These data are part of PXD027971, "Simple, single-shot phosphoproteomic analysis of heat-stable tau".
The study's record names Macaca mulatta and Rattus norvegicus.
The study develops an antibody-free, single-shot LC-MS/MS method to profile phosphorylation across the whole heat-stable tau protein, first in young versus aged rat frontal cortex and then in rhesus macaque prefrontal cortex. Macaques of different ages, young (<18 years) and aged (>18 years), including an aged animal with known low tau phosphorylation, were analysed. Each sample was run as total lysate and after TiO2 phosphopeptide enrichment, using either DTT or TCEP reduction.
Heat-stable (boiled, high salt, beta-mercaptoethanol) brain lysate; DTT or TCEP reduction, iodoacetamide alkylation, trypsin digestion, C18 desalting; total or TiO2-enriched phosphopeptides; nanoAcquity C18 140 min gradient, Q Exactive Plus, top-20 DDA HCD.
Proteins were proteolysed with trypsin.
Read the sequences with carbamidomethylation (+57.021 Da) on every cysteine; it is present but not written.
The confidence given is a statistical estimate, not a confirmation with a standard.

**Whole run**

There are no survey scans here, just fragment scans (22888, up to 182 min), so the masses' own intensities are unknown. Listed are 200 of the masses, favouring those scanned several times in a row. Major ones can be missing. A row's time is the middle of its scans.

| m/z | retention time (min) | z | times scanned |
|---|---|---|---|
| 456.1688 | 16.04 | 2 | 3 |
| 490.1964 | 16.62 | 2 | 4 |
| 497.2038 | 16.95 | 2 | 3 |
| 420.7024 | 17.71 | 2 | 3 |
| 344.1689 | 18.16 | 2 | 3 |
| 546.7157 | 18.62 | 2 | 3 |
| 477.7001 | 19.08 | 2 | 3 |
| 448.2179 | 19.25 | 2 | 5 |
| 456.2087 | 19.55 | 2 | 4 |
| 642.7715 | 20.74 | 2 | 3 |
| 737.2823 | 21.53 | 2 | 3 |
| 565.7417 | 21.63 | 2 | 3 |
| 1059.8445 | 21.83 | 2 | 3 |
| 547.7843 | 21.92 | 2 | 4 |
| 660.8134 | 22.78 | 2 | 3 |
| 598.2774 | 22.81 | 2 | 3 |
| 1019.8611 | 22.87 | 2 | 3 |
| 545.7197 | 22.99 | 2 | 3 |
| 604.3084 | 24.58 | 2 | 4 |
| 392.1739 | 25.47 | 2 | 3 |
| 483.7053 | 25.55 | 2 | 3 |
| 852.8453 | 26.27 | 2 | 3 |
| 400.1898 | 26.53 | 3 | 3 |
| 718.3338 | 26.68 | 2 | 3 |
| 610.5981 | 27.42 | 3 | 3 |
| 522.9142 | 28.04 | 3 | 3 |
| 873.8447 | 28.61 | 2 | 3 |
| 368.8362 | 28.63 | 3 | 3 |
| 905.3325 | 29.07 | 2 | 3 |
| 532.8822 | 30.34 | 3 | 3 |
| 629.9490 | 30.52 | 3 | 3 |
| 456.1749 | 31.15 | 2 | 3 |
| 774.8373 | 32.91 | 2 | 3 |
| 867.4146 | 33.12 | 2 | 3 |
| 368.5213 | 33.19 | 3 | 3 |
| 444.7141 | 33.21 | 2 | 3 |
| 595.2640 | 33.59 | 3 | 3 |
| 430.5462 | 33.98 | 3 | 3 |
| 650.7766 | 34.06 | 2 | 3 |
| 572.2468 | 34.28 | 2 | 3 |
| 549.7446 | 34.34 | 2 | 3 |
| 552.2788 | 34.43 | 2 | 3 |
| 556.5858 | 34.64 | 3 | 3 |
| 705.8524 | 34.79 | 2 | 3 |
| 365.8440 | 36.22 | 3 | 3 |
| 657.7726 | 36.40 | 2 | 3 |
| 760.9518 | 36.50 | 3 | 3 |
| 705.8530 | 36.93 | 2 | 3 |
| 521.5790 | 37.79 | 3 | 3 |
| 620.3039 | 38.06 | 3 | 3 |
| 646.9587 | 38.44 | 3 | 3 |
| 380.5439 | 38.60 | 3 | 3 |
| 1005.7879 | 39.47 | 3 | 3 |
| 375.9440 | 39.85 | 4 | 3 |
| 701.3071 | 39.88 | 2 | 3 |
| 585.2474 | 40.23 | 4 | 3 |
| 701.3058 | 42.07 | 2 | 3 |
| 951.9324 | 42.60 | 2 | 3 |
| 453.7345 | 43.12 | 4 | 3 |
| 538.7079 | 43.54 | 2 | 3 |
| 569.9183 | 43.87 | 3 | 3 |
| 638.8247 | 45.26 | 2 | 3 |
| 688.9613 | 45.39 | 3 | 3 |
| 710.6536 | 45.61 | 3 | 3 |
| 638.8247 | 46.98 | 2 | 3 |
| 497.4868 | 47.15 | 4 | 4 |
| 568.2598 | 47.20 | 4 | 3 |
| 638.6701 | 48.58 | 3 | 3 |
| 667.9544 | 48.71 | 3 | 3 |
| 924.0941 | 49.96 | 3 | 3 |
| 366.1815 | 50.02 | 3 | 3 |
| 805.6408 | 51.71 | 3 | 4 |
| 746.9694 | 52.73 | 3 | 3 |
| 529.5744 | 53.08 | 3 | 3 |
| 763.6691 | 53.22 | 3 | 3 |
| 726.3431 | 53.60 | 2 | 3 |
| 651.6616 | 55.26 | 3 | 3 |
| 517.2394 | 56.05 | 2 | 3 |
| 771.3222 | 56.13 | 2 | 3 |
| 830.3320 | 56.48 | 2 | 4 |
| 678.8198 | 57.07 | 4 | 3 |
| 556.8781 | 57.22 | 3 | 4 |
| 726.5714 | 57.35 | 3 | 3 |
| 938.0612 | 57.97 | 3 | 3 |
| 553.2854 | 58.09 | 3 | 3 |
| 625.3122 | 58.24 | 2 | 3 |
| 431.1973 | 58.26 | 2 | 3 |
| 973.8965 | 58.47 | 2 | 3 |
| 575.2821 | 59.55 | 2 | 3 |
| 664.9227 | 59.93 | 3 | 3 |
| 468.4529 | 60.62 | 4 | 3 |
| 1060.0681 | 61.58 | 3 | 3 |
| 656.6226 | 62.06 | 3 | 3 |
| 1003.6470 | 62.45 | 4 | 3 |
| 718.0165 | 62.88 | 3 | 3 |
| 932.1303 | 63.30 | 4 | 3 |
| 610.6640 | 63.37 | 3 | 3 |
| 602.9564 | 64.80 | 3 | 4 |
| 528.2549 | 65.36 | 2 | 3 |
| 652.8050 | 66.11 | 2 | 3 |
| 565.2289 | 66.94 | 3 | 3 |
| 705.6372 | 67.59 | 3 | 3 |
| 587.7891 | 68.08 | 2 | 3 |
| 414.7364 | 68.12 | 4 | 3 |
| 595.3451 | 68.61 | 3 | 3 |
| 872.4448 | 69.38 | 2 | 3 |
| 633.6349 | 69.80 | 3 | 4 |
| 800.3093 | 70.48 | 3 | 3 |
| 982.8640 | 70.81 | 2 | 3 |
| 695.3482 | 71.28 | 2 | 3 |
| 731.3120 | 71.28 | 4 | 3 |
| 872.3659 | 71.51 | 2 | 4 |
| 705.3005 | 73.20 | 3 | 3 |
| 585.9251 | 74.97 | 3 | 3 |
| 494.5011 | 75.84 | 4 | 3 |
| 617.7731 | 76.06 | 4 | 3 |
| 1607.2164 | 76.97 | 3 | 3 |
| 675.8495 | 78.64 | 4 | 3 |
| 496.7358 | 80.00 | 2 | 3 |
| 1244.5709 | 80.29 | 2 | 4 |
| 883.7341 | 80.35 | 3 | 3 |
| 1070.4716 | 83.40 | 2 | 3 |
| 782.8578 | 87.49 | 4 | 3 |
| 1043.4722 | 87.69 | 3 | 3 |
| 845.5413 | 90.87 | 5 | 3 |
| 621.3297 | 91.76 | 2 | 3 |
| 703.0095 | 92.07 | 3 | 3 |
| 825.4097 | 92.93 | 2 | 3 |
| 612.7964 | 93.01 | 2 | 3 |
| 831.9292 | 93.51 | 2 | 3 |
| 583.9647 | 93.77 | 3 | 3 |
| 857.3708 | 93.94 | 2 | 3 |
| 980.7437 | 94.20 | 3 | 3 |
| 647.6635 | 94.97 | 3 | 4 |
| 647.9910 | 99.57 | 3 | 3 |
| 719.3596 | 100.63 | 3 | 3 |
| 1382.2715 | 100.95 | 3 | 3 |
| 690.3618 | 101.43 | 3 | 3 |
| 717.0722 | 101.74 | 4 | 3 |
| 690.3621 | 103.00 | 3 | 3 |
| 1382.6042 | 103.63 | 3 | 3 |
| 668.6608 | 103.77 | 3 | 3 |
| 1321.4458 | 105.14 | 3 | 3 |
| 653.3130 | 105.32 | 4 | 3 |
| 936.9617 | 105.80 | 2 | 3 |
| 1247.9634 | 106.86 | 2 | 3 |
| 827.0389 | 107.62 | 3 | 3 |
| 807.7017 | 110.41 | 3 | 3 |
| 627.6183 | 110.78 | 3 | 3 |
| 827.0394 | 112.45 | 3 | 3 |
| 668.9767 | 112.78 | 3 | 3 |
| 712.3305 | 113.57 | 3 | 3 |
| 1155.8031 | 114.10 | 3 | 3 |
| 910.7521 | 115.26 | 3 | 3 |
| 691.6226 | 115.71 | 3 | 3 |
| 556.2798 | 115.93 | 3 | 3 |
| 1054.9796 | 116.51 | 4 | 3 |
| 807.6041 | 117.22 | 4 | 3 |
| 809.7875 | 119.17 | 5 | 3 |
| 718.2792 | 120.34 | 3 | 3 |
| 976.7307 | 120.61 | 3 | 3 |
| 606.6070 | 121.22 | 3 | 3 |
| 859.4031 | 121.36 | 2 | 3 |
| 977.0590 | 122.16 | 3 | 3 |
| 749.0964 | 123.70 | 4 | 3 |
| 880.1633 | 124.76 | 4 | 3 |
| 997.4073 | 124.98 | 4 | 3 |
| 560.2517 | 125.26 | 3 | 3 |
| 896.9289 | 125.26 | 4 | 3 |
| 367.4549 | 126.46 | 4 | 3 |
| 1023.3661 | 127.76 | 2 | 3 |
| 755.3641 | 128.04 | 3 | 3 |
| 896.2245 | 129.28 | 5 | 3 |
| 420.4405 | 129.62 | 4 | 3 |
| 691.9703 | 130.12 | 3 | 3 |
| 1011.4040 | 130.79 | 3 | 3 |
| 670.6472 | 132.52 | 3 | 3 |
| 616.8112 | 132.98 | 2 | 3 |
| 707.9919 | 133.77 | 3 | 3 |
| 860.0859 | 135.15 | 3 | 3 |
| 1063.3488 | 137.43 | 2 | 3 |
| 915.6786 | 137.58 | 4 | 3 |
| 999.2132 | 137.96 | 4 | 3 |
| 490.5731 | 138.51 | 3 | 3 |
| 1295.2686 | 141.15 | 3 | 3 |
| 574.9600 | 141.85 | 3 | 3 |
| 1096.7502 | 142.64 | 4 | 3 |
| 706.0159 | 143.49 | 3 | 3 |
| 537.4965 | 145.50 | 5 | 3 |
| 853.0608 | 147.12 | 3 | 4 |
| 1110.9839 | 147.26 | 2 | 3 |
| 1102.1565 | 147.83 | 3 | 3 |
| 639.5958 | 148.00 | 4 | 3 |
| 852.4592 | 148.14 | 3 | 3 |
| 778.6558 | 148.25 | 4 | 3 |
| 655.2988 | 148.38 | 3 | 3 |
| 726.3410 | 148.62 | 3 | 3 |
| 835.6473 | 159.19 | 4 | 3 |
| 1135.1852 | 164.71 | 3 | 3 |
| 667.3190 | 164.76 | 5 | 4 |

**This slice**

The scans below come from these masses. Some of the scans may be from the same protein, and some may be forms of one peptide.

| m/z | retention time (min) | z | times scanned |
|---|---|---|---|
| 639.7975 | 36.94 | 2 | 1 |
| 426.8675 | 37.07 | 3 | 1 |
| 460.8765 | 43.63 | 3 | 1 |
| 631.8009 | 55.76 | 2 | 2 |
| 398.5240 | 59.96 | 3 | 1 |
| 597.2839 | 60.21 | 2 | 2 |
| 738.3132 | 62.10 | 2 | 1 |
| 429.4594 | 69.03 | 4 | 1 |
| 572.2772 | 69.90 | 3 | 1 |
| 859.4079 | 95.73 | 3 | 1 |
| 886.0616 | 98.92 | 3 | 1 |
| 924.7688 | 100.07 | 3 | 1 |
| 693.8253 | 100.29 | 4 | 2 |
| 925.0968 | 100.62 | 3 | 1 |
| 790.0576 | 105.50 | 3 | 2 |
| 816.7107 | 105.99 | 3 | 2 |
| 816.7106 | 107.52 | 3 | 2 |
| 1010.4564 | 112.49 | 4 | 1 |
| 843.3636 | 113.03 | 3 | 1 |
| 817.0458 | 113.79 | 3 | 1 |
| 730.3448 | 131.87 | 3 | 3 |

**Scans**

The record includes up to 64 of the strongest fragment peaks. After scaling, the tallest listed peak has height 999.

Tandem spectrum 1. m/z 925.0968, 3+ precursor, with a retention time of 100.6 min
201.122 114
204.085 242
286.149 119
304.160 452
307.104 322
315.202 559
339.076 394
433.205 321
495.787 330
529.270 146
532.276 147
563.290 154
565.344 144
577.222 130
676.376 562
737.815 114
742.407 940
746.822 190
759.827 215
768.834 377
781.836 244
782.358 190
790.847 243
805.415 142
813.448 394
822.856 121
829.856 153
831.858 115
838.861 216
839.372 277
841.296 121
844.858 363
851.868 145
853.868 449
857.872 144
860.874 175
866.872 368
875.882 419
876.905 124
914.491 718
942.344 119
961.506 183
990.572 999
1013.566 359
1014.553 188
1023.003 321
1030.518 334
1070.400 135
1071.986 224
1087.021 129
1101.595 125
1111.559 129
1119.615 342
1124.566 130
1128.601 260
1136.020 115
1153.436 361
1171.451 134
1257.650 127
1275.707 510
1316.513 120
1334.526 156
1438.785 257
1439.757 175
Interpretation: KT[Phospho]TDADETQTYYGVEPSLQHLPAK picked at isotope +1 (possible, 55%); alternatively KTT[Phospho]DADETQTYYGVEPSLQHLPAK picked at isotope +1 (unlikely, 35%)
Same sequence; the site is what is uncertain.
From: Ermin (Ermn, Q5RJL0, Rattus norvegicus)
Interpreted peaks, taking the likeliest candidate: 201.122 y(2)-NH3, 315.202 y(3), 495.787 y(9)²⁺, 563.290 int. PSLQH, 565.344 y(5), 577.222 b(10)-H2O²⁺, 676.376 y(6)-NH3, 841.296 b(7), 942.344 b(8), 990.572 y(9), 1070.400 b(9), 1101.595 y(10)-H2O, 1119.615 y(10), 1153.436 b(10)-H2O, 1171.451 b(10), 1275.707 y(12), 1316.513 b(11)-H2O, 1334.526 b(11), 1438.785 y(13)

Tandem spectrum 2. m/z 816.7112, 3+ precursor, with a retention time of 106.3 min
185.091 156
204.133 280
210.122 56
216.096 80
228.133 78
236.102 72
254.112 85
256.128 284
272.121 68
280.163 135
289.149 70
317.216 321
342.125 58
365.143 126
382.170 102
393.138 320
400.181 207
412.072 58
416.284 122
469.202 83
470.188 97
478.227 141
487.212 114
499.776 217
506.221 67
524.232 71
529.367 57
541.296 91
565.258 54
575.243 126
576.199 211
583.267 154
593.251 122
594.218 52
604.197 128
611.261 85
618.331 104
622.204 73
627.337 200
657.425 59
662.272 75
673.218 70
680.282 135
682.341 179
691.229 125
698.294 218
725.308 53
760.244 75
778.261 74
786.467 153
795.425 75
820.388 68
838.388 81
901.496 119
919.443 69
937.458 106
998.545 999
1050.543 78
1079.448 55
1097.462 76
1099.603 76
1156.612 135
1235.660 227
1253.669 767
Interpretation: EDS[Phospho]PLSSPSSQPGTPDEQLVLGK (confident, 99%)
From: Ermin (Ermn, Q5RJL0, Rattus norvegicus)
Interpreted peaks: 185.091 int. SP, 204.133 y(2), 216.096 int. SQ, 254.112 int. SSP-H2O, 256.128 int. PGT, 272.121 int. SSP, 317.216 y(3), 342.125 int. PDE, 400.181 int. PSSQ, 412.072 b(3), 416.284 y(4), 470.188 int. PDEQ, 499.776 y(9)²⁺, 524.232 b(5)-H3PO4, 529.367 y(5), 541.296 y(10)-H2O²⁺, 583.267 int. PDEQL, 604.197 b(5)-H2O, 611.261 b(6)-H3PO4, 618.331 y(12)-H2O²⁺, 622.204 b(5), 627.337 y(12)²⁺, 657.425 y(6), 682.341 int. PDEQLV, 691.229 b(6)-H2O, 698.294 b(7)-H3PO4, 778.261 b(7)-H2O, 786.467 y(7), 901.496 y(8), 998.545 y(9), 1097.462 b(11)-H3PO4, 1156.612 y(11), 1235.660 y(12)-H2O, 1253.669 y(12)

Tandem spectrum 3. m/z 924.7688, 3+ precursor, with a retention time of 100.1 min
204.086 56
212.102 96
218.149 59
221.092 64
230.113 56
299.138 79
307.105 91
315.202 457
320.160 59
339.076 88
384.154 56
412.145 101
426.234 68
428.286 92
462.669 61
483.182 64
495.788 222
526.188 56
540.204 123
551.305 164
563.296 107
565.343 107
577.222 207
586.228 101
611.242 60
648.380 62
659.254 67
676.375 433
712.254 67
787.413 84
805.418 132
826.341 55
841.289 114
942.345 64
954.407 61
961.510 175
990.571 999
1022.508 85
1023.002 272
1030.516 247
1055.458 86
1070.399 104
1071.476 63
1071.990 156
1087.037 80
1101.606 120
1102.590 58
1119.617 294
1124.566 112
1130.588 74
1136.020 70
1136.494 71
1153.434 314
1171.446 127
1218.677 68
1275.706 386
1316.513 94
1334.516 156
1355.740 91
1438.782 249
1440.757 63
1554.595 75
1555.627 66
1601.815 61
Interpretation: KT[Phospho]TDADETQTYYGVEPSLQHLPAK (likely, 70%); alternatively KTT[Phospho]DADETQTYYGVEPSLQHLPAK (unlikely, 25%)
Same sequence; the site is what is uncertain.
From: Ermin (Ermn, Q5RJL0, Rattus norvegicus)
Interpreted peaks, taking the likeliest candidate: 212.102 int. TQ-H2O, 218.149 y(2), 221.092 int. YG, 230.113 int. TQ, 315.202 y(3), 320.160 int. YGV, 384.154 int. YYG, 412.145 b(7)-H2O²⁺, 426.234 int. PSLQ, 428.286 y(4), 462.669 b(8)-H2O²⁺, 495.788 y(9)²⁺, 526.188 b(4), 551.305 y(10)-H2O²⁺, 563.296 int. PSLQH, 565.343 y(5), 577.222 b(10)-H2O²⁺, 586.228 b(10)²⁺, 659.254 b(11)-NH3²⁺, 676.375 y(6)-NH3, 712.254 b(6), 841.289 b(7), 942.345 b(8), 990.571 y(9), 1022.508 y(18)-NH3²⁺, 1070.399 b(9), 1101.606 y(10)-H2O, 1102.590 y(10)-NH3, 1119.617 y(10), 1153.434 b(10)-H2O, 1171.446 b(10), 1218.677 y(11), 1275.706 y(12), 1316.513 b(11)-H2O, 1334.516 b(11), 1438.782 y(13), 1554.595 b(13), 1601.815 y(14)

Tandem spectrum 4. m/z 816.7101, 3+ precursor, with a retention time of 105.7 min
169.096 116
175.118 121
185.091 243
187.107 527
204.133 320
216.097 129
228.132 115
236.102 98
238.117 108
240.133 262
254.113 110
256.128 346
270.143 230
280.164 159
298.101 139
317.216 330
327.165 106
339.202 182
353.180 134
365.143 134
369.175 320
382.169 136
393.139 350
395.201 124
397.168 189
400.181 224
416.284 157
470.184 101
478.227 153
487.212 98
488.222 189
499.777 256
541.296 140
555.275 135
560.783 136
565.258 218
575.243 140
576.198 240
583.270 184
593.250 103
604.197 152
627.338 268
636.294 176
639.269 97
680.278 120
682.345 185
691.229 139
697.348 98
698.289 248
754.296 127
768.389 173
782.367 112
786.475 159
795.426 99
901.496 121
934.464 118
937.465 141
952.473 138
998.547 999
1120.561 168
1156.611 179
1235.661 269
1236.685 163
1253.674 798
Same precursor as scan 2. Shared peaks include that scan's y(4), y(7), y(8), y(9), y(9)²⁺, y(11), y(12) and y(12)²⁺.
Interpretation: EDS[Phospho]PLSSPSSQPGTPDEQLVLGK (likely, 75%); alternatively EDSPLSS[Phospho]PSSQPGTPDEQLVLGK (unlikely, 5%); alternatively EDSPLS[Phospho]SPSSQPGTPDEQLVLGK (unlikely, 5%)
Same sequence; the site is what is uncertain.
From: Ermin (Ermn, Q5RJL0, Rattus norvegicus)
Interpreted peaks, taking the likeliest candidate: 187.107 y(2)-NH3, 204.133 y(2), 238.117 int. PGT-H2O, 256.128 int. PGT, 317.216 y(3), 353.180 int. PGTP, 400.181 int. PSSQ, 416.284 y(4), 470.184 int. PDEQ, 499.777 y(9)²⁺, 541.296 y(10)-H2O²⁺, 583.270 int. PDEQL, 604.197 b(5)-H2O, 627.338 y(12)²⁺, 691.229 b(6)-H2O, 698.289 b(7)-H3PO4, 786.475 y(7), 901.496 y(8), 998.547 y(9), 1156.611 y(11), 1235.661 y(12)-H2O, 1253.674 y(12)

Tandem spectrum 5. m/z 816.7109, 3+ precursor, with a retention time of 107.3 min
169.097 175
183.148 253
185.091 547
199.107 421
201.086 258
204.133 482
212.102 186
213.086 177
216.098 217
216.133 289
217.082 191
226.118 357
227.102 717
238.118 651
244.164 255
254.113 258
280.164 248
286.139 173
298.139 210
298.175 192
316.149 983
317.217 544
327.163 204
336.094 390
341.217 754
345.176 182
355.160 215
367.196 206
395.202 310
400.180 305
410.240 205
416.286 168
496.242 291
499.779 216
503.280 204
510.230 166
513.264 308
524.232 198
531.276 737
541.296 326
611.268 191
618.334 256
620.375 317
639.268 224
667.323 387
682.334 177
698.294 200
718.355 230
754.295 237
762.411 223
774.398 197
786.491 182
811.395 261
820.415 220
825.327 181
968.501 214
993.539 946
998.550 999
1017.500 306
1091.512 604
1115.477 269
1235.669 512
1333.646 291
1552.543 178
Same precursor as scan 2. A modification may sit on another residue here, which would move the fragments between the two sites. Recurring here: that scan's y(2), y(3), y(4), y(9) and y(9)²⁺.
Interpretation: EDSPLSSPSSQPGT[Phospho]PDEQLVLGK (probable, 90%)
From: Ermin (Ermn, Q5RJL0, Rattus norvegicus)
Interpreted peaks: 204.133 y(2), 217.082 a(2), 280.164 int. SPL-H2O, 298.175 int. SPL, 317.217 y(3), 336.094 int. PGT[Phospho], 341.217 int. QLV, 400.180 int. PSSQ, 416.286 y(4), 499.779 y(9)²⁺, 524.232 b(5)-H2O, 541.296 y(10)-H3PO4²⁺, 611.268 b(6)-H2O, 618.334 y(12)-H3PO4²⁺, 667.323 y(12)²⁺, 698.294 b(7)-H2O, 998.550 y(9), 1115.477 b(11), 1235.669 y(12)-H3PO4, 1333.646 y(12)

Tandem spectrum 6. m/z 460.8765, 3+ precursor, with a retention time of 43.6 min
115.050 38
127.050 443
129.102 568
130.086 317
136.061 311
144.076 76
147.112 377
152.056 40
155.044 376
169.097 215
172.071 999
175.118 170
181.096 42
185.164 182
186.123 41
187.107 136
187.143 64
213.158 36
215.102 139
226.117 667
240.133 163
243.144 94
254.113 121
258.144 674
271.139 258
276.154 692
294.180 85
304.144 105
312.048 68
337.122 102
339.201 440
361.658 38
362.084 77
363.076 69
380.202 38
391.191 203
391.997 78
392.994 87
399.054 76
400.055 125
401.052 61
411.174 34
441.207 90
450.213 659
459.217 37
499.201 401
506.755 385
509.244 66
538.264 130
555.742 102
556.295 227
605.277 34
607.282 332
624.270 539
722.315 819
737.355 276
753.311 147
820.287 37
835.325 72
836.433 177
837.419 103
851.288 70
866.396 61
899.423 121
Interpretation: GNVLPRGS[Phospho]EDEK (probable, 90%)
From: Ermin (Ermn, Q5RJL0, Rattus norvegicus)
Interpreted peaks: 129.102 y(1)-H2O, 130.086 y(1)-NH3, 144.076 a(2), 147.112 y(1), 155.044 b(2)-NH3, 172.071 b(2), 185.164 int. VL-CO, 213.158 int. VL, 243.144 a(3), 254.113 b(3)-NH3, 258.144 y(2)-H2O, 271.139 b(3), 276.154 y(2), 450.213 y(8)-H3PO4²⁺, 499.201 y(8)²⁺, 506.755 y(9)-H3PO4²⁺, 555.742 y(9)²⁺, 605.277 y(10)²⁺, 899.423 y(8)-H3PO4

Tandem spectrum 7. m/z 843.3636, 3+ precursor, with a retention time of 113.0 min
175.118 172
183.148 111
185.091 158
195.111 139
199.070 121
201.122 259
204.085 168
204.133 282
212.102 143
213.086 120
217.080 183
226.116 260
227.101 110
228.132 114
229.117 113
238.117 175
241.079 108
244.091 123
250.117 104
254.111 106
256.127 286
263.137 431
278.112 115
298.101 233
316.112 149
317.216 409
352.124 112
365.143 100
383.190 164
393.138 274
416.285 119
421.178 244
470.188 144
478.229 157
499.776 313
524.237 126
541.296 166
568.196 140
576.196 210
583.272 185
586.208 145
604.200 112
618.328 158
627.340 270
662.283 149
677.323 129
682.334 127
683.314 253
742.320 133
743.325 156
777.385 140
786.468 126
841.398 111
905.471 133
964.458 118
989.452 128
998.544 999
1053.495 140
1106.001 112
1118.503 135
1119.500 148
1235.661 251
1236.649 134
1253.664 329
Interpretation: EDS[Phospho]PLSS[Phospho]PSSQPGTPDEQLVLGK (possible, 45%); alternatively EDS[Phospho]PLSSPS[Phospho]SQPGTPDEQLVLGK (unlikely, 15%); alternatively EDS[Phospho]PLSSPSS[Phospho]QPGTPDEQLVLGK (unlikely, 10%); alternatively EDS[Phospho]PLS[Phospho]SPSSQPGTPDEQLVLGK (unlikely, 10%)
Same sequence; the site is what is uncertain.
From: Ermin (Ermn, Q5RJL0, Rattus norvegicus), if the peptide is right
Interpreted peaks, taking the likeliest candidate: 204.133 y(2), 217.080 a(2), 238.117 int. PGT-H2O, 256.127 int. PGT, 317.216 y(3), 416.285 y(4), 470.188 int. PDEQ, 499.776 y(9)²⁺, 524.237 b(5)-H3PO4, 541.296 y(10)-H2O²⁺, 583.272 int. PDEQL, 604.200 b(5)-H2O, 618.328 y(12)-H2O²⁺, 627.340 y(12)²⁺, 682.334 int. PDEQLV, 786.468 y(7), 998.544 y(9), 1235.661 y(12)-H2O, 1236.649 y(12)-NH3, 1253.664 y(12)

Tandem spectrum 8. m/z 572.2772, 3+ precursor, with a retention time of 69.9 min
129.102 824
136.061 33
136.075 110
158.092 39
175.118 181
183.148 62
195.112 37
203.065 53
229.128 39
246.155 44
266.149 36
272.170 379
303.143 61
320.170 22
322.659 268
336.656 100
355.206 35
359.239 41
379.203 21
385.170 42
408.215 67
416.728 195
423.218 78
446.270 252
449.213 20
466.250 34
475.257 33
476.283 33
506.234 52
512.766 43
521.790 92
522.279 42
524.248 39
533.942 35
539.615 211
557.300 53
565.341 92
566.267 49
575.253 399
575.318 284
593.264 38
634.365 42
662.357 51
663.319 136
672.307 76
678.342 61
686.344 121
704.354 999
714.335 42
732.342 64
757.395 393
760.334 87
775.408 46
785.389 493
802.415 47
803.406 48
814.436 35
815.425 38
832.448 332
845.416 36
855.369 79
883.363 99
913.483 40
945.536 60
Interpretation: YREGS[Phospho]PLKEESLAR (confident, 99%)
From: Ermin (Ermn, Q5RJL0, Rattus norvegicus)
Interpreted peaks: 136.075 immonium Y, 158.092 y(1)-NH3, 175.118 y(1), 229.128 y(2)-NH3, 246.155 y(2), 303.143 b(2)-NH3, 320.170 b(2), 336.656 b(6)-H3PO4²⁺, 359.239 y(3), 408.215 y(7)-NH3²⁺, 416.728 y(7)²⁺, 446.270 y(4), 449.213 b(3), 506.234 b(4), 521.790 y(9)²⁺, 539.615 precursor-H3PO4³⁺, 557.300 y(5)-H2O, 566.267 precursor-H2O³⁺, 575.253 b(5)-H3PO4, 575.318 y(5), 672.307 b(6)-H3PO4, 686.344 y(6)-H2O, 704.354 y(6), 785.389 b(7)-H3PO4, 814.436 y(7)-H2O, 815.425 y(7)-NH3, 832.448 y(7), 855.369 a(7), 883.363 b(7), 913.483 b(8)-H3PO4, 945.536 y(8)

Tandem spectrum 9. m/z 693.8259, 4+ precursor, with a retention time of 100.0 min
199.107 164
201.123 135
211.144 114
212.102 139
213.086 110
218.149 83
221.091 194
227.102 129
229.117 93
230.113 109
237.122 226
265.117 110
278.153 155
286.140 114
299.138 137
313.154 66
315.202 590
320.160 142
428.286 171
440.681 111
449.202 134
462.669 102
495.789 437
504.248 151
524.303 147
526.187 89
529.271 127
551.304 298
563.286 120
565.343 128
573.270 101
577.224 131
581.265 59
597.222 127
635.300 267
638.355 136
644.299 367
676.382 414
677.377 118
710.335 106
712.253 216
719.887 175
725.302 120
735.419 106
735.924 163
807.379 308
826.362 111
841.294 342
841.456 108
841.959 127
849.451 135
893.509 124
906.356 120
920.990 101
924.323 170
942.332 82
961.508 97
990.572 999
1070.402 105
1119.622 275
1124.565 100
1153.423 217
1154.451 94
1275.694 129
Interpretation: KT[Phospho]TDADETQTYYGVEPSLQHLPAK (possible, 60%); alternatively KTT[Phospho]DADETQTYYGVEPSLQHLPAK (unlikely, 35%)
Same sequence; the site is what is uncertain.
From: Ermin (Ermn, Q5RJL0, Rattus norvegicus)
Interpreted peaks, taking the likeliest candidate: 199.107 int. EP-CO, 201.123 y(2)-NH3, 211.144 int. LP, 212.102 int. TQ-H2O, 218.149 y(2), 221.091 int. YG, 227.102 int. EP, 229.117 int. VE, 230.113 int. TQ, 237.122 int. TY-CO, 265.117 int. TY, 286.140 int. GVE, 315.202 y(3), 320.160 int. YGV, 428.286 y(4), 449.202 int. YGVE, 462.669 b(8)-H2O²⁺, 495.789 y(9)²⁺, 526.187 b(4), 551.304 y(10)-H2O²⁺, 565.343 y(5), 577.224 b(10)-H2O²⁺, 597.222 b(5), 638.355 y(12)²⁺, 676.382 y(6)-NH3, 712.253 b(6), 719.887 y(13)²⁺, 841.294 b(7), 893.509 y(8), 924.323 b(8)-H2O, 942.332 b(8), 990.572 y(9), 1070.402 b(9), 1119.622 y(10), 1153.423 b(10)-H2O, 1275.694 y(12)

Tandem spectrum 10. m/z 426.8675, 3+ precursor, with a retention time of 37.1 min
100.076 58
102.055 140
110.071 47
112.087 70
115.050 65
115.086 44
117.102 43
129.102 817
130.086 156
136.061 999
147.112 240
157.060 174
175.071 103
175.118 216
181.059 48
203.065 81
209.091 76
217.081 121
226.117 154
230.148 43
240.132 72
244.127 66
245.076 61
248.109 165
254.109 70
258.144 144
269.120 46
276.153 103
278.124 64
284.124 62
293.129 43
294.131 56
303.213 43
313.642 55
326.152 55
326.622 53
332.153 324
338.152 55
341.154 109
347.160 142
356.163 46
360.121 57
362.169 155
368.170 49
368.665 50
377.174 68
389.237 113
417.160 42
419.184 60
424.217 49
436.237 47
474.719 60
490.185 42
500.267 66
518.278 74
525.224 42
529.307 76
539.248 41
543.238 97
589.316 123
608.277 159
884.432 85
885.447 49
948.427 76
Interpretation: SDKPDM[Oxidation]AEIEK (confident, 99%)
From: Thymosin beta-4 (Tmsb4x, P62329, Rattus norvegicus)
Interpreted peaks: 102.055 immonium E, 129.102 y(1)-H2O, 130.086 y(1)-NH3, 147.112 y(1), 175.071 a(2), 203.065 b(2), 258.144 y(2)-H2O, 276.153 y(2), 360.121 int. PDM[Oxidation], 389.237 y(3), 474.719 y(8)²⁺, 500.267 y(4)-H2O, 518.278 y(4), 525.224 b(5)-H2O, 543.238 b(5), 589.316 y(5), 884.432 y(8)-CH4SO, 948.427 y(8)

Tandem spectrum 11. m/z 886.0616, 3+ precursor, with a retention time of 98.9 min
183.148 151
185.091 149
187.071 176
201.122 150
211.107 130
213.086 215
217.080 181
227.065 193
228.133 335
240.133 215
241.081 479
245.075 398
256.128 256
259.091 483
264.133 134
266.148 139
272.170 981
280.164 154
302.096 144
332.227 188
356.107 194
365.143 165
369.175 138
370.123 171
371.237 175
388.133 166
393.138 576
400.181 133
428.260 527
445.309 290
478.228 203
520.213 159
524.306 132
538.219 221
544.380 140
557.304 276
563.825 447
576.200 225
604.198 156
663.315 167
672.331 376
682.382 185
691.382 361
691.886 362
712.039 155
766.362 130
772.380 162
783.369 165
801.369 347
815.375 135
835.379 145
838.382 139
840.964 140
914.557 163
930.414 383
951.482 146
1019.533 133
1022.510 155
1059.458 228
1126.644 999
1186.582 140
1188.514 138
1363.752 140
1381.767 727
Interpretation: EDS[Phospho]PLSS[Phospho]PSSQPGTPDEQLVLGKK (unlikely, 35%); alternatively EDS[Phospho]PLS[Phospho]SPSSQPGTPDEQLVLGKK (unlikely, 10%); alternatively EDS[Phospho]PLSSPS[Phospho]SQPGTPDEQLVLGKK (unlikely, 10%); alternatively EDSPLS[Phospho]S[Phospho]PSSQPGTPDEQLVLGKK (unlikely, 10%)
Same sequence; the site is what is uncertain.
From: Ermin (Ermn, Q5RJL0, Rattus norvegicus), if the peptide is right
Interpreted peaks, taking the likeliest candidate: 217.080 a(2), 227.065 b(2)-H2O, 245.075 b(2), 256.128 int. PGT, 332.227 y(3), 400.181 int. PSSQ, 445.309 y(4), 544.380 y(5), 563.825 y(10)²⁺, 604.198 b(5)-H2O, 682.382 y(13)-H2O²⁺, 691.382 y(13)²⁺, 691.886 y(13)²⁺ isotope, 914.557 y(8), 1126.644 y(10), 1363.752 y(13)-H2O, 1381.767 y(13)

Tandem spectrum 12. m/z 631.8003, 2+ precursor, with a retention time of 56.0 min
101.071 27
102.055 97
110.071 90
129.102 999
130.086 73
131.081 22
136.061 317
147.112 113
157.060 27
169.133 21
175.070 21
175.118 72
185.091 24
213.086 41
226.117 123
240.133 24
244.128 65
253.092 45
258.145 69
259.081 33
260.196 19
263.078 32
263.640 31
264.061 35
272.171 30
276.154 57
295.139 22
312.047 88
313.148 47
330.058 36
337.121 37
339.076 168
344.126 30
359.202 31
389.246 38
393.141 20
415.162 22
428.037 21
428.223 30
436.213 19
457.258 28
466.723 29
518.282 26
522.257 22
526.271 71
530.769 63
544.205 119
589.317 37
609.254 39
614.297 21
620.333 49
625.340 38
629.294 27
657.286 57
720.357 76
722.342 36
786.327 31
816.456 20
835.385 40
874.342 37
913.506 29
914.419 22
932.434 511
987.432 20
Relative to scan 10, the neutral mass is about 15.99 Da lighter. The peaks in common include scan 10's y(1), y(2), y(4) and y(5). Moved by the same mass, divided by the ion's charge: scan 10's y(8) to 932.434, y(8)²⁺ to 466.723.
Interpretation: SDKPDMAEIEK (confident, 99%)
From: Thymosin beta-4 (Tmsb4x, P62329, Rattus norvegicus)
Interpreted peaks: 102.055 immonium E, 129.102 y(1)-H2O, 130.086 y(1)-NH3, 147.112 y(1), 175.070 a(2), 258.145 y(2)-H2O, 276.154 y(2), 313.148 b(3)-H2O, 344.126 int. PDM, 415.162 int. PDMA, 466.723 y(8)²⁺, 518.282 y(4), 522.257 y(9)-NH3²⁺, 530.769 y(9)²⁺, 544.205 int. PDMAE, 589.317 y(5), 657.286 int. PDMAEI, 720.357 y(6), 835.385 y(7), 914.419 y(8)-H2O, 932.434 y(8), 987.432 b(9)

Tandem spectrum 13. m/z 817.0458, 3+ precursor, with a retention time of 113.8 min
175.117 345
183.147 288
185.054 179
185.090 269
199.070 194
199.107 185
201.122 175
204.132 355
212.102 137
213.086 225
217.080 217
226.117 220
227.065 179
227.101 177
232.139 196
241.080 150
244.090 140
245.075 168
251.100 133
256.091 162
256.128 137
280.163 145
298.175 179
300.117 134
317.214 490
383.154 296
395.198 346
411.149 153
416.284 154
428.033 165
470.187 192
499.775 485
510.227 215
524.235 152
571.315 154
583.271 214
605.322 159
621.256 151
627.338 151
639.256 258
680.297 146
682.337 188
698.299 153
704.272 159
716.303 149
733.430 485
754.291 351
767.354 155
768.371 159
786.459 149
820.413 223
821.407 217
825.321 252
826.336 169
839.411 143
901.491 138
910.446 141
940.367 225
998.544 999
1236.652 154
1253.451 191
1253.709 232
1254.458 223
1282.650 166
Interpretation: EDSPLSSPSS[Phospho]QPGTPDEQLVLGK picked at isotope +1 (unlikely, 30%); alternatively EDSPLSS[Phospho]PSSQPGTPDEQLVLGK picked at isotope +1 (unlikely, 20%); alternatively EDSPLSSPS[Phospho]SQPGTPDEQLVLGK picked at isotope +1 (unlikely, 20%); alternatively EDS[Phospho]PLSSPSSQPGTPDEQLVLGK picked at isotope +1 (unlikely, 15%)
Same sequence; the site is what is uncertain.
From: Ermin (Ermn, Q5RJL0, Rattus norvegicus)
Interpreted peaks, taking the likeliest candidate: 204.132 y(2), 217.080 a(2), 227.065 b(2)-H2O, 245.075 b(2), 256.128 int. PGT, 280.163 int. SPL-H2O, 298.175 int. SPL, 300.117 int. DSP, 317.214 y(3), 411.149 b(4)-H2O, 416.284 y(4), 470.187 int. PDEQ, 499.775 y(9)²⁺, 524.235 b(5)-H2O, 583.271 int. PDEQL, 627.338 y(12)²⁺, 682.337 int. PDEQLV, 698.299 b(7)-H2O, 716.303 b(7), 786.459 y(7), 901.491 y(8), 998.544 y(9)

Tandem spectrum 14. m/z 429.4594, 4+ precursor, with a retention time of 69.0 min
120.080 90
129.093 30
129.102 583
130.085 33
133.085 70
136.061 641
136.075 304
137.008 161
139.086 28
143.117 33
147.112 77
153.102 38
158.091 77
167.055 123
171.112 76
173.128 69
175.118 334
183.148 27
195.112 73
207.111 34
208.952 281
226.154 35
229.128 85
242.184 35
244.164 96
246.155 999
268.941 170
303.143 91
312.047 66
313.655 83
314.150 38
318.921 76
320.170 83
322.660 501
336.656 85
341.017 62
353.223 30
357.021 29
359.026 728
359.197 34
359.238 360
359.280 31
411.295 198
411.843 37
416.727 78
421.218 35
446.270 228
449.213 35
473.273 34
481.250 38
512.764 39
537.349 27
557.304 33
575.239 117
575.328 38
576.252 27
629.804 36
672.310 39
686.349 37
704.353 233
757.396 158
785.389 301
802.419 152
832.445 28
The same neutral mass as scan 8, at another charge. Shared peaks include scan 8's b(3), y(1), y(2), y(3), y(4), y(6), y(7) and y(7)²⁺.
Interpretation: YREGS[Phospho]PLKEESLAR (confident, 99%)
From: Ermin (Ermn, Q5RJL0, Rattus norvegicus)
Interpreted peaks: 136.075 immonium Y, 158.091 y(1)-NH3, 175.118 y(1), 229.128 y(2)-NH3, 246.155 y(2), 303.143 b(2)-NH3, 320.170 b(2), 336.656 b(6)-H3PO4²⁺, 359.238 y(3), 416.727 y(7)²⁺, 421.218 a(3), 446.270 y(4), 449.213 b(3), 473.273 y(8)²⁺, 557.304 y(5)-H2O, 629.804 b(11)-H3PO4²⁺, 672.310 b(6)-H3PO4, 686.349 y(6)-H2O, 704.353 y(6), 785.389 b(7)-H3PO4, 832.445 y(7)

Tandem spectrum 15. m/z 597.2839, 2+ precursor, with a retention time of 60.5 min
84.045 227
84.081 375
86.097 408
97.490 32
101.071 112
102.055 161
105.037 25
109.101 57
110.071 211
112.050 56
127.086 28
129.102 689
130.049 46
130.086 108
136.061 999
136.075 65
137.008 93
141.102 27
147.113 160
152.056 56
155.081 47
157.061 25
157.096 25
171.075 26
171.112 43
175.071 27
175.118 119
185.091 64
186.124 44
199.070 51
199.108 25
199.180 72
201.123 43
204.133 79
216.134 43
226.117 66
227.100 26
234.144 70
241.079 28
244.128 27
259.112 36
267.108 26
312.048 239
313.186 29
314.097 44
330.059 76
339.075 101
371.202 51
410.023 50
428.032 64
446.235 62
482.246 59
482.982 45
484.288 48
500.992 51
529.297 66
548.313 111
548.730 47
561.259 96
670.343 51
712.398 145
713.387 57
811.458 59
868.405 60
Interpretation: S[Phospho]SQVDILHSK (likely, 80%); alternatively SS[Phospho]QVDILHSK (unlikely, 20%)
Same sequence; the site is what is uncertain.
From: Ermin (Ermn, Q5RJL0, Rattus norvegicus)
Interpreted peaks, taking the likeliest candidate: 84.045 immonium Q-NH3, 84.081 immonium K-NH3, 86.097 immonium L/I, 101.071 immonium Q, 110.071 immonium H, 129.102 y(1)-H2O, 130.086 y(1)-NH3, 147.113 y(1), 157.061 b(2)-H3PO4, 216.134 y(2)-H2O, 234.144 y(2), 371.202 y(3), 484.288 y(4), 712.398 y(6), 811.458 y(7)

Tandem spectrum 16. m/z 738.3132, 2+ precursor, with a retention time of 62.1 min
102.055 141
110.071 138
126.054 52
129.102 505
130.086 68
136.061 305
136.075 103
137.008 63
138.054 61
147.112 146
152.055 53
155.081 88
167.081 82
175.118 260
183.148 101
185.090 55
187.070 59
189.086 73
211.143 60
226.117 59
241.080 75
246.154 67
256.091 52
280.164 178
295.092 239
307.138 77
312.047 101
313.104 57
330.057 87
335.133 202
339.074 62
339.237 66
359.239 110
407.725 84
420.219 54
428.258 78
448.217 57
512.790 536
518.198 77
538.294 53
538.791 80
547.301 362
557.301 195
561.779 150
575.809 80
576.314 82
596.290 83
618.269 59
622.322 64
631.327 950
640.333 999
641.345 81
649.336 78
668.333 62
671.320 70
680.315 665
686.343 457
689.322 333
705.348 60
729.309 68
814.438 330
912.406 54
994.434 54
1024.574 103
Relative to scan 14, the neutral mass is about 239.20 Da lighter. Shared peaks include that scan's y(1), y(2) and y(3).
Interpretation: EGS[Phospho]PLKEES[Phospho]LAR (confident, 99%)
From: Ermin (Ermn, Q5RJL0, Rattus norvegicus)
Interpreted peaks: 102.055 a(1), 175.118 y(1), 187.070 b(2), 246.154 y(2), 256.091 b(3)-H3PO4, 339.237 int. PLK, 359.239 y(3), 407.725 y(7)-H3PO4²⁺, 428.258 y(4)-H3PO4, 512.790 y(9)-H3PO4²⁺, 557.301 y(5)-H3PO4, 561.779 y(9)²⁺, 596.290 y(10)-H3PO4²⁺, 686.343 y(6)-H3PO4, 689.322 precursor-H3PO4²⁺, 729.309 precursor-H2O²⁺, 814.438 y(7)-H3PO4, 912.406 y(7), 1024.574 y(9)-H3PO4

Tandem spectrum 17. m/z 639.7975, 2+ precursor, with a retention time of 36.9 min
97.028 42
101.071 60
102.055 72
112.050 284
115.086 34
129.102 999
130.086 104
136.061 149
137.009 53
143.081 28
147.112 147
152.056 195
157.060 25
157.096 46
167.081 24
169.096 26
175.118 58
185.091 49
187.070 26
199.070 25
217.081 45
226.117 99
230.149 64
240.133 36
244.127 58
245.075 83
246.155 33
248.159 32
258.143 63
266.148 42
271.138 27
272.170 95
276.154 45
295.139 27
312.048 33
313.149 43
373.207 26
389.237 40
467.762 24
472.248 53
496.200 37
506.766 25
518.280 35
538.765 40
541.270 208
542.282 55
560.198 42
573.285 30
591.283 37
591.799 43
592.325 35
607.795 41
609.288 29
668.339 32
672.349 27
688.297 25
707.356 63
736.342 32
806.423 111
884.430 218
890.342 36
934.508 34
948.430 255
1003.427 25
Same neutral mass as scan 10, in a different charge state and at about the same time. Shared peaks include that scan's y(1), y(2), y(3), y(4) and y(8).
Interpretation: SDKPDM[Oxidation]AEIEK (confident, 99%)
From: Thymosin beta-4 (Tmsb4x, P62329, Rattus norvegicus)
Interpreted peaks: 102.055 immonium E, 129.102 y(1)-H2O, 130.086 y(1)-NH3, 147.112 y(1), 258.143 y(2)-H2O, 276.154 y(2), 313.149 b(3)-H2O, 389.237 y(3), 506.766 y(9)-CH4SO²⁺, 518.280 y(4), 538.765 y(9)²⁺, 607.795 precursor-CH4SO²⁺, 672.349 y(6)-CH4SO, 884.430 y(8)-CH4SO, 948.430 y(8), 1003.427 b(9)

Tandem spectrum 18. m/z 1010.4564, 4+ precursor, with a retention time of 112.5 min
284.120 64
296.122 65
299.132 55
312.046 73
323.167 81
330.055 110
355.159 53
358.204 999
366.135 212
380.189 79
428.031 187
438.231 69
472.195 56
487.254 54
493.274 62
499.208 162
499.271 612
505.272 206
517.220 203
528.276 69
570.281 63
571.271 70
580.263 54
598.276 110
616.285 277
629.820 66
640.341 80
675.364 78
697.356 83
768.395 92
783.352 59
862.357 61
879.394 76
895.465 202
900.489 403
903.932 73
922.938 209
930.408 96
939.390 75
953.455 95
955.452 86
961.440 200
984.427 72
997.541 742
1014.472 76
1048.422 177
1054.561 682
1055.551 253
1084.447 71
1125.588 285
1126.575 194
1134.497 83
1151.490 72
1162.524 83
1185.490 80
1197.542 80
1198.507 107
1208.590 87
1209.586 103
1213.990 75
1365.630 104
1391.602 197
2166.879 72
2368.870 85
Interpretation: unassigned

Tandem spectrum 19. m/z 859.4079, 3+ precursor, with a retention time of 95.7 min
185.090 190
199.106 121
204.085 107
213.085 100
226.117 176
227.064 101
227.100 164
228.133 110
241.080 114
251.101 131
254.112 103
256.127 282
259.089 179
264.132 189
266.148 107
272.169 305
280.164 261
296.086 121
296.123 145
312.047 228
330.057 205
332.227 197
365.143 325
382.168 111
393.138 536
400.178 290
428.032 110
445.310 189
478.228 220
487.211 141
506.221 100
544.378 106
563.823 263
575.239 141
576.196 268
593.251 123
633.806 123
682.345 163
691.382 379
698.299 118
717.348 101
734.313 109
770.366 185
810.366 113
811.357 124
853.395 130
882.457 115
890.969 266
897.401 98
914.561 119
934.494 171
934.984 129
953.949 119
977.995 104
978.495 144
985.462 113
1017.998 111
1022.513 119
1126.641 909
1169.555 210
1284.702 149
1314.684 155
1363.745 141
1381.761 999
Relative to scan 2, this peptide measures about 128.09 Da heavier. Moved by the same mass: that scan's y(2) to 332.227 (y(3) here), y(3) to 445.310 (y(4) here), y(4) to 544.378 (y(5) here), y(7) to 914.561 (y(8) here), y(9) to 1126.641 (y(10) here).
Interpretation: EDS[Phospho]PLSSPSSQPGTPDEQLVLGKK (probable, 85%)
From: Ermin (Ermn, Q5RJL0, Rattus norvegicus)
Interpreted peaks: 227.064 b(2)-H2O, 256.127 int. PGT, 332.227 y(3), 400.178 int. PSSQ, 445.310 y(4), 544.378 y(5), 563.823 y(10)²⁺, 691.382 y(13)²⁺, 698.299 b(7)-H3PO4, 853.395 precursor-H2O³⁺, 882.457 y(17)-NH3²⁺, 890.969 y(17)²⁺, 914.561 y(8), 977.995 y(19)²⁺, 978.495 y(19)²⁺ isotope, 1126.641 y(10), 1284.702 y(12), 1363.745 y(13)-H2O, 1381.761 y(13)

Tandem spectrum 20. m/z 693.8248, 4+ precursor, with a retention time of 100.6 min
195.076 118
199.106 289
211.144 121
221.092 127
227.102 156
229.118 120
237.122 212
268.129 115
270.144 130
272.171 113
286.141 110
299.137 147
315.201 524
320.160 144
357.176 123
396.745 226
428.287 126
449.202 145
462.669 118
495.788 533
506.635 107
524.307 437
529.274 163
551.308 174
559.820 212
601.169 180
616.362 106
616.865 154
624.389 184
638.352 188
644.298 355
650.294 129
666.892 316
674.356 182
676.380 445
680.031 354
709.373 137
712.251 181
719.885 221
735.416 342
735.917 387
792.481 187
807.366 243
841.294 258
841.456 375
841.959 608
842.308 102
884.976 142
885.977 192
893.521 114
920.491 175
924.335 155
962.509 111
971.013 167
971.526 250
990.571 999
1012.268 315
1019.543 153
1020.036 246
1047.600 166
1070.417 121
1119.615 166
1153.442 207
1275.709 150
Interpretation: KT[Phospho]TDADETQTYYGVEPSLQHLPAK (possible, 50%); alternatively KTT[Phospho]DADETQTYYGVEPSLQHLPAK (possible, 40%)
Same sequence; the site is what is uncertain.
From: Ermin (Ermn, Q5RJL0, Rattus norvegicus)
Interpreted peaks, taking the likeliest candidate: 268.129 int. GVE-H2O, 286.141 int. GVE, 315.201 y(3), 320.160 int. YGV, 428.287 y(4), 449.202 int. YGVE, 462.669 b(8)-H2O²⁺, 495.788 y(9)²⁺, 551.308 y(10)-H2O²⁺, 638.352 y(12)²⁺, 676.380 y(6)-NH3, 712.251 b(6), 719.885 y(13)²⁺, 841.294 b(7), 893.521 y(8), 924.335 b(8)-H2O, 990.571 y(9), 1070.417 b(9), 1119.615 y(10), 1153.442 b(10)-H2O, 1275.709 y(12)

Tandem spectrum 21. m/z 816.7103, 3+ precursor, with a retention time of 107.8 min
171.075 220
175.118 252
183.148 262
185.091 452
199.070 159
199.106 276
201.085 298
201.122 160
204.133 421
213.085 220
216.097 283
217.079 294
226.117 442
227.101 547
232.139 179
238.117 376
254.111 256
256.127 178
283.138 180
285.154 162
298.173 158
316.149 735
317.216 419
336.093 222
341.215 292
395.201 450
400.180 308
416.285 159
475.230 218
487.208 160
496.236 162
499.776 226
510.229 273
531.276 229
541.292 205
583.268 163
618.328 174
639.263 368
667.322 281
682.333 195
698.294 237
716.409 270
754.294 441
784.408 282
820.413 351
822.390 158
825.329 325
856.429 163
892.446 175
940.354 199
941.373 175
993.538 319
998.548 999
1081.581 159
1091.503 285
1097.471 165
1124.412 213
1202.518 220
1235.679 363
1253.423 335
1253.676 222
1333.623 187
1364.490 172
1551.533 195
The same precursor as scan 5. Shared peaks include scan 5's y(2), y(3), y(4), y(9), y(9)²⁺, y(12) and y(12)²⁺.
Interpretation: EDSPLSSPSSQPGT[Phospho]PDEQLVLGK (probable, 85%)
From: Ermin (Ermn, Q5RJL0, Rattus norvegicus)
Interpreted peaks: 204.133 y(2), 217.079 a(2), 283.138 int. QPG, 298.173 int. SPL, 317.216 y(3), 336.093 int. PGT[Phospho], 341.215 int. QLV, 400.180 int. PSSQ, 416.285 y(4), 499.776 y(9)²⁺, 541.292 y(10)-H3PO4²⁺, 583.268 int. PDEQL, 618.328 y(12)-H3PO4²⁺, 667.322 y(12)²⁺, 682.333 int. PDEQLV, 698.294 b(7)-H2O, 998.548 y(9), 1081.581 y(10)-H3PO4, 1097.471 b(11)-H2O, 1333.623 y(12)

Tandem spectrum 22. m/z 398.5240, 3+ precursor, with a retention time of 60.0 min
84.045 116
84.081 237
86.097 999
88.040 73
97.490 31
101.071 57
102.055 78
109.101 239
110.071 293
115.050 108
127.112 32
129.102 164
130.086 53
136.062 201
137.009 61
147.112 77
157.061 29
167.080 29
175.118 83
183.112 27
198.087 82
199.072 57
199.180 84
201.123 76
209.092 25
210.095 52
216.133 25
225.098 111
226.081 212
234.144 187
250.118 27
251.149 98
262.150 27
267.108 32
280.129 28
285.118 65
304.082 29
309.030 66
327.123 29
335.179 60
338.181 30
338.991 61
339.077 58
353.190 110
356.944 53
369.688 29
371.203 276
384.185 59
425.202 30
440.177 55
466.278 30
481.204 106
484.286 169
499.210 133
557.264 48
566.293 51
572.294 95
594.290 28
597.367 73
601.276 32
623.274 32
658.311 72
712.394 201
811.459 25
Interpretation: SS[Phospho]QVDILHSK (likely, 65%); alternatively S[Phospho]SQVDILHSK (unlikely, 35%)
Same sequence; the site is what is uncertain.
From: Ermin (Ermn, Q5RJL0, Rattus norvegicus)
Interpreted peaks, taking the likeliest candidate: 84.045 immonium Q-NH3, 84.081 immonium K-NH3, 86.097 immonium L/I, 88.040 immonium D, 101.071 immonium Q, 110.071 immonium H, 129.102 y(1)-H2O, 130.086 y(1)-NH3, 147.112 y(1), 157.061 b(2)-H3PO4, 216.133 y(2)-H2O, 225.098 int. HS, 234.144 y(2), 251.149 int. LH, 285.118 b(3)-H3PO4, 338.181 int. LHS, 353.190 y(3)-H2O, 371.203 y(3), 384.185 b(4)-H3PO4, 466.278 y(4)-H2O, 484.286 y(4), 499.210 b(5)-H3PO4, 597.367 y(5), 712.394 y(6), 811.459 y(7)

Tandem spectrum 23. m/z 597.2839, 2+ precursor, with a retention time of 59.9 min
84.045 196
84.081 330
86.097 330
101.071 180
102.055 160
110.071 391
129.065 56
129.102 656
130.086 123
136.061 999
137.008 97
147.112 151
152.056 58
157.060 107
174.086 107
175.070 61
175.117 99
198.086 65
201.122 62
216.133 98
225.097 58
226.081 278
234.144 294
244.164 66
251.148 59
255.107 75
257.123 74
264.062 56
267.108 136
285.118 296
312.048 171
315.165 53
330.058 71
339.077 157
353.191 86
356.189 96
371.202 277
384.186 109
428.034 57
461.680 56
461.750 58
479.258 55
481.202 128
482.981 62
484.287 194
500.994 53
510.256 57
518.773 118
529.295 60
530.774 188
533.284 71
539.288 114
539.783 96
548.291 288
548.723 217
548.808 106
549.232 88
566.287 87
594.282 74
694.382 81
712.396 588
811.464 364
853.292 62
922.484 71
Interpretation: SS[Phospho]QVDILHSK (possible, 60%); alternatively S[Phospho]SQVDILHSK (unlikely, 35%)
Same sequence; the site is what is uncertain.
From: Ermin (Ermn, Q5RJL0, Rattus norvegicus)
Interpreted peaks, taking the likeliest candidate: 84.045 immonium Q-NH3, 84.081 immonium K-NH3, 86.097 immonium L/I, 101.071 immonium Q, 110.071 immonium H, 129.102 y(1)-H2O, 130.086 y(1)-NH3, 147.112 y(1), 157.060 b(2)-H3PO4, 216.133 y(2)-H2O, 234.144 y(2), 285.118 b(3)-H3PO4, 353.191 y(3)-H2O, 371.202 y(3), 384.186 b(4)-H3PO4, 461.750 y(8)-NH3²⁺, 479.258 int. DILH, 484.287 y(4), 548.291 precursor-H3PO4²⁺, 694.382 y(6)-H2O, 712.396 y(6), 811.464 y(7)

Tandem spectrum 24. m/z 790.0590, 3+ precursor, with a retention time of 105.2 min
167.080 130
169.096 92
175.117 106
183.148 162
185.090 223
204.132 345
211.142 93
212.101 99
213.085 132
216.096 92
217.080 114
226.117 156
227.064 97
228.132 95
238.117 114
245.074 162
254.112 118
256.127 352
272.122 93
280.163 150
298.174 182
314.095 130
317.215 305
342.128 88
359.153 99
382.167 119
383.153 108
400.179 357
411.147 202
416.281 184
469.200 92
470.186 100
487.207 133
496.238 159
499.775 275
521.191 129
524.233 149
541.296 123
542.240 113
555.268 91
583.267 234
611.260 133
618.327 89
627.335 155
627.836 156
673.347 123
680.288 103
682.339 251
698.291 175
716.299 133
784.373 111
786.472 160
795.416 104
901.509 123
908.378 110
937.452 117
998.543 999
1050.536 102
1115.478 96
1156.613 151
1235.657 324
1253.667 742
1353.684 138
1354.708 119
Compared with scan 21, this peptide measures about 79.95 Da lighter. The peaks in common include scan 21's y(2), y(3), y(4), y(9) and y(9)²⁺. Shifted by that mass, divided by the ion's charge: scan 21's y(12) to 1253.667, y(12)²⁺ to 627.335.
Interpretation: EDSPLSSPSSQPGTPDEQLVLGK (confident, 99%)
From: Ermin (Ermn, Q5RJL0, Rattus norvegicus)
Interpreted peaks: 167.080 int. SP-H2O, 183.148 int. PL-CO, 185.090 int. SP, 204.132 y(2), 211.142 int. PL, 213.085 int. PD, 216.096 int. SQ, 217.080 a(2), 226.117 int. QP, 227.064 b(2)-H2O, 238.117 int. PGT-H2O, 245.074 b(2), 254.112 int. SSP-H2O, 256.127 int. PGT, 272.122 int. SSP, 280.163 int. SPL-H2O, 298.174 int. SPL, 314.095 b(3)-H2O, 317.215 y(3), 342.128 int. PDE, 359.153 int. SSPS, 400.179 int. PSSQ, 411.147 b(4)-H2O, 416.281 y(4), 470.186 int. PDEQ, 499.775 y(9)²⁺, 524.233 b(5)-H2O, 541.296 y(10)-H2O²⁺, 542.240 b(5), 583.267 int. PDEQL, 611.260 b(6)-H2O, 618.327 y(12)-H2O²⁺, 627.335 y(12)²⁺, 627.836 y(12)²⁺ isotope, 682.339 int. PDEQLV, 698.291 b(7)-H2O, 716.299 b(7), 784.373 precursor-NH3³⁺, 786.472 y(7), 998.543 y(9), 1115.478 b(11), 1156.613 y(11), 1235.657 y(12)-H2O, 1253.667 y(12)

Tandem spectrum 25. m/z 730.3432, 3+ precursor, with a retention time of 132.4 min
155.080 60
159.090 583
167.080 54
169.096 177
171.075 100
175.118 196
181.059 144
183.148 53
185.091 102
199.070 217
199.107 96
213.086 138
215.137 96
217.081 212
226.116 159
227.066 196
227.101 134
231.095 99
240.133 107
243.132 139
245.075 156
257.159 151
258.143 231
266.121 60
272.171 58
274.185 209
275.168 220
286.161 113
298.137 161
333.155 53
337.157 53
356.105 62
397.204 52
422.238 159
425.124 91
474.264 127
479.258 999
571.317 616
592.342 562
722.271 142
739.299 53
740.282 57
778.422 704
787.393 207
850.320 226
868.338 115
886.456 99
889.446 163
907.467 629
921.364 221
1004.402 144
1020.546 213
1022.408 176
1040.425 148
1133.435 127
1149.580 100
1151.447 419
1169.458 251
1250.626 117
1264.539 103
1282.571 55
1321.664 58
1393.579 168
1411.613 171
Interpretation: EDESAAHQATEIEWLGFQK (confident, 99%)
From: Ermin (Ermn, Q5RJL0, Rattus norvegicus)
Interpreted peaks: 159.090 immonium W, 213.086 int. TE-H2O, 215.137 int. EI-CO, 217.081 a(2), 227.066 b(2)-H2O, 231.095 int. TE, 240.133 y(4)²⁺, 243.132 int. EI, 245.075 b(2), 257.159 y(2)-H2O, 258.143 y(2)-NH3, 266.121 int. HQ, 275.168 y(2), 333.155 int. GFQ, 337.157 int. AHQ, 356.105 b(3)-H2O, 422.238 y(3), 479.258 y(4), 592.342 y(5), 722.271 b(7)-H2O, 740.282 b(7), 778.422 y(6), 850.320 b(8)-H2O, 868.338 b(8), 889.446 y(7)-H2O, 907.467 y(7), 921.364 b(9)-H2O, 1020.546 y(8), 1022.408 b(10)-H2O, 1040.425 b(10), 1149.580 y(9), 1151.447 b(11)-H2O, 1169.458 b(11), 1250.626 y(10), 1264.539 b(12)-H2O, 1321.664 y(11), 1393.579 b(13)-H2O

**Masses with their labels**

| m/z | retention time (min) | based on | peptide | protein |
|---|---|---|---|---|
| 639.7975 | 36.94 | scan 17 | SDKPDM[Oxidation]AEIEK | Tmsb4x |
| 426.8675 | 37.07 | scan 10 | SDKPDM[Oxidation]AEIEK | Tmsb4x |
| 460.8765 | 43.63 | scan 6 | GNVLPRGS[Phospho]EDEK | Ermn |
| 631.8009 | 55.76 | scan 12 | SDKPDMAEIEK | Tmsb4x |
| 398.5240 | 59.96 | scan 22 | SS[Phospho]QVDILHSK (site uncertain) | Ermn |
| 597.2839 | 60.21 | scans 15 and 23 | S[Phospho]SQVDILHSK (site uncertain) | Ermn |
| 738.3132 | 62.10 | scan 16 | EGS[Phospho]PLKEES[Phospho]LAR | Ermn |
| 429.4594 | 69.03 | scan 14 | YREGS[Phospho]PLKEESLAR | Ermn |
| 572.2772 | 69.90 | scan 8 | YREGS[Phospho]PLKEESLAR | Ermn |
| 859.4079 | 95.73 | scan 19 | EDS[Phospho]PLSSPSSQPGTPDEQLVLGKK | Ermn |
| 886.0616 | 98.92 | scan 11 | EDS[Phospho]PLSS[Phospho]PSSQPGTPDEQLVLGKK (only a guess) | Ermn, if the peptide is right |
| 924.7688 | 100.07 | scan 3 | KT[Phospho]TDADETQTYYGVEPSLQHLPAK (site uncertain) | Ermn |
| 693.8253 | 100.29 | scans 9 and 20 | KT[Phospho]TDADETQTYYGVEPSLQHLPAK (site uncertain) | Ermn |
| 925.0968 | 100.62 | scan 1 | KT[Phospho]TDADETQTYYGVEPSLQHLPAK picked at isotope +1 (site uncertain) | Ermn |
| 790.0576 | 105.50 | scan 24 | EDSPLSSPSSQPGTPDEQLVLGK | Ermn |
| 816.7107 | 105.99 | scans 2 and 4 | EDS[Phospho]PLSSPSSQPGTPDEQLVLGK | Ermn |
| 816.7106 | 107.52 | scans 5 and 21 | EDSPLSSPSSQPGT[Phospho]PDEQLVLGK | Ermn |
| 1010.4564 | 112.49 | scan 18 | unknown | - |
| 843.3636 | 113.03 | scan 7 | EDS[Phospho]PLSS[Phospho]PSSQPGTPDEQLVLGK (only a guess) | Ermn, if the peptide is right |
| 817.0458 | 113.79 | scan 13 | EDSPLSSPSS[Phospho]QPGTPDEQLVLGK picked at isotope +1 (site uncertain) | Ermn |
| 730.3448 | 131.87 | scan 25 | EDESAAHQATEIEWLGFQK | Ermn |

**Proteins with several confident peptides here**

- Scans 1, 2, 3, 4, 5, 6, 8, 9, 13, 14, 15, 16, 19, 20, 21, 22, 23, 24 and 25: 8 peptides of Ermin (Ermn, Q5RJL0, Rattus norvegicus). These scans cover residues 31-54, 65-76, 142-170 and 208-245 of its 282 residues. Scans 7 and 11 may belong here too.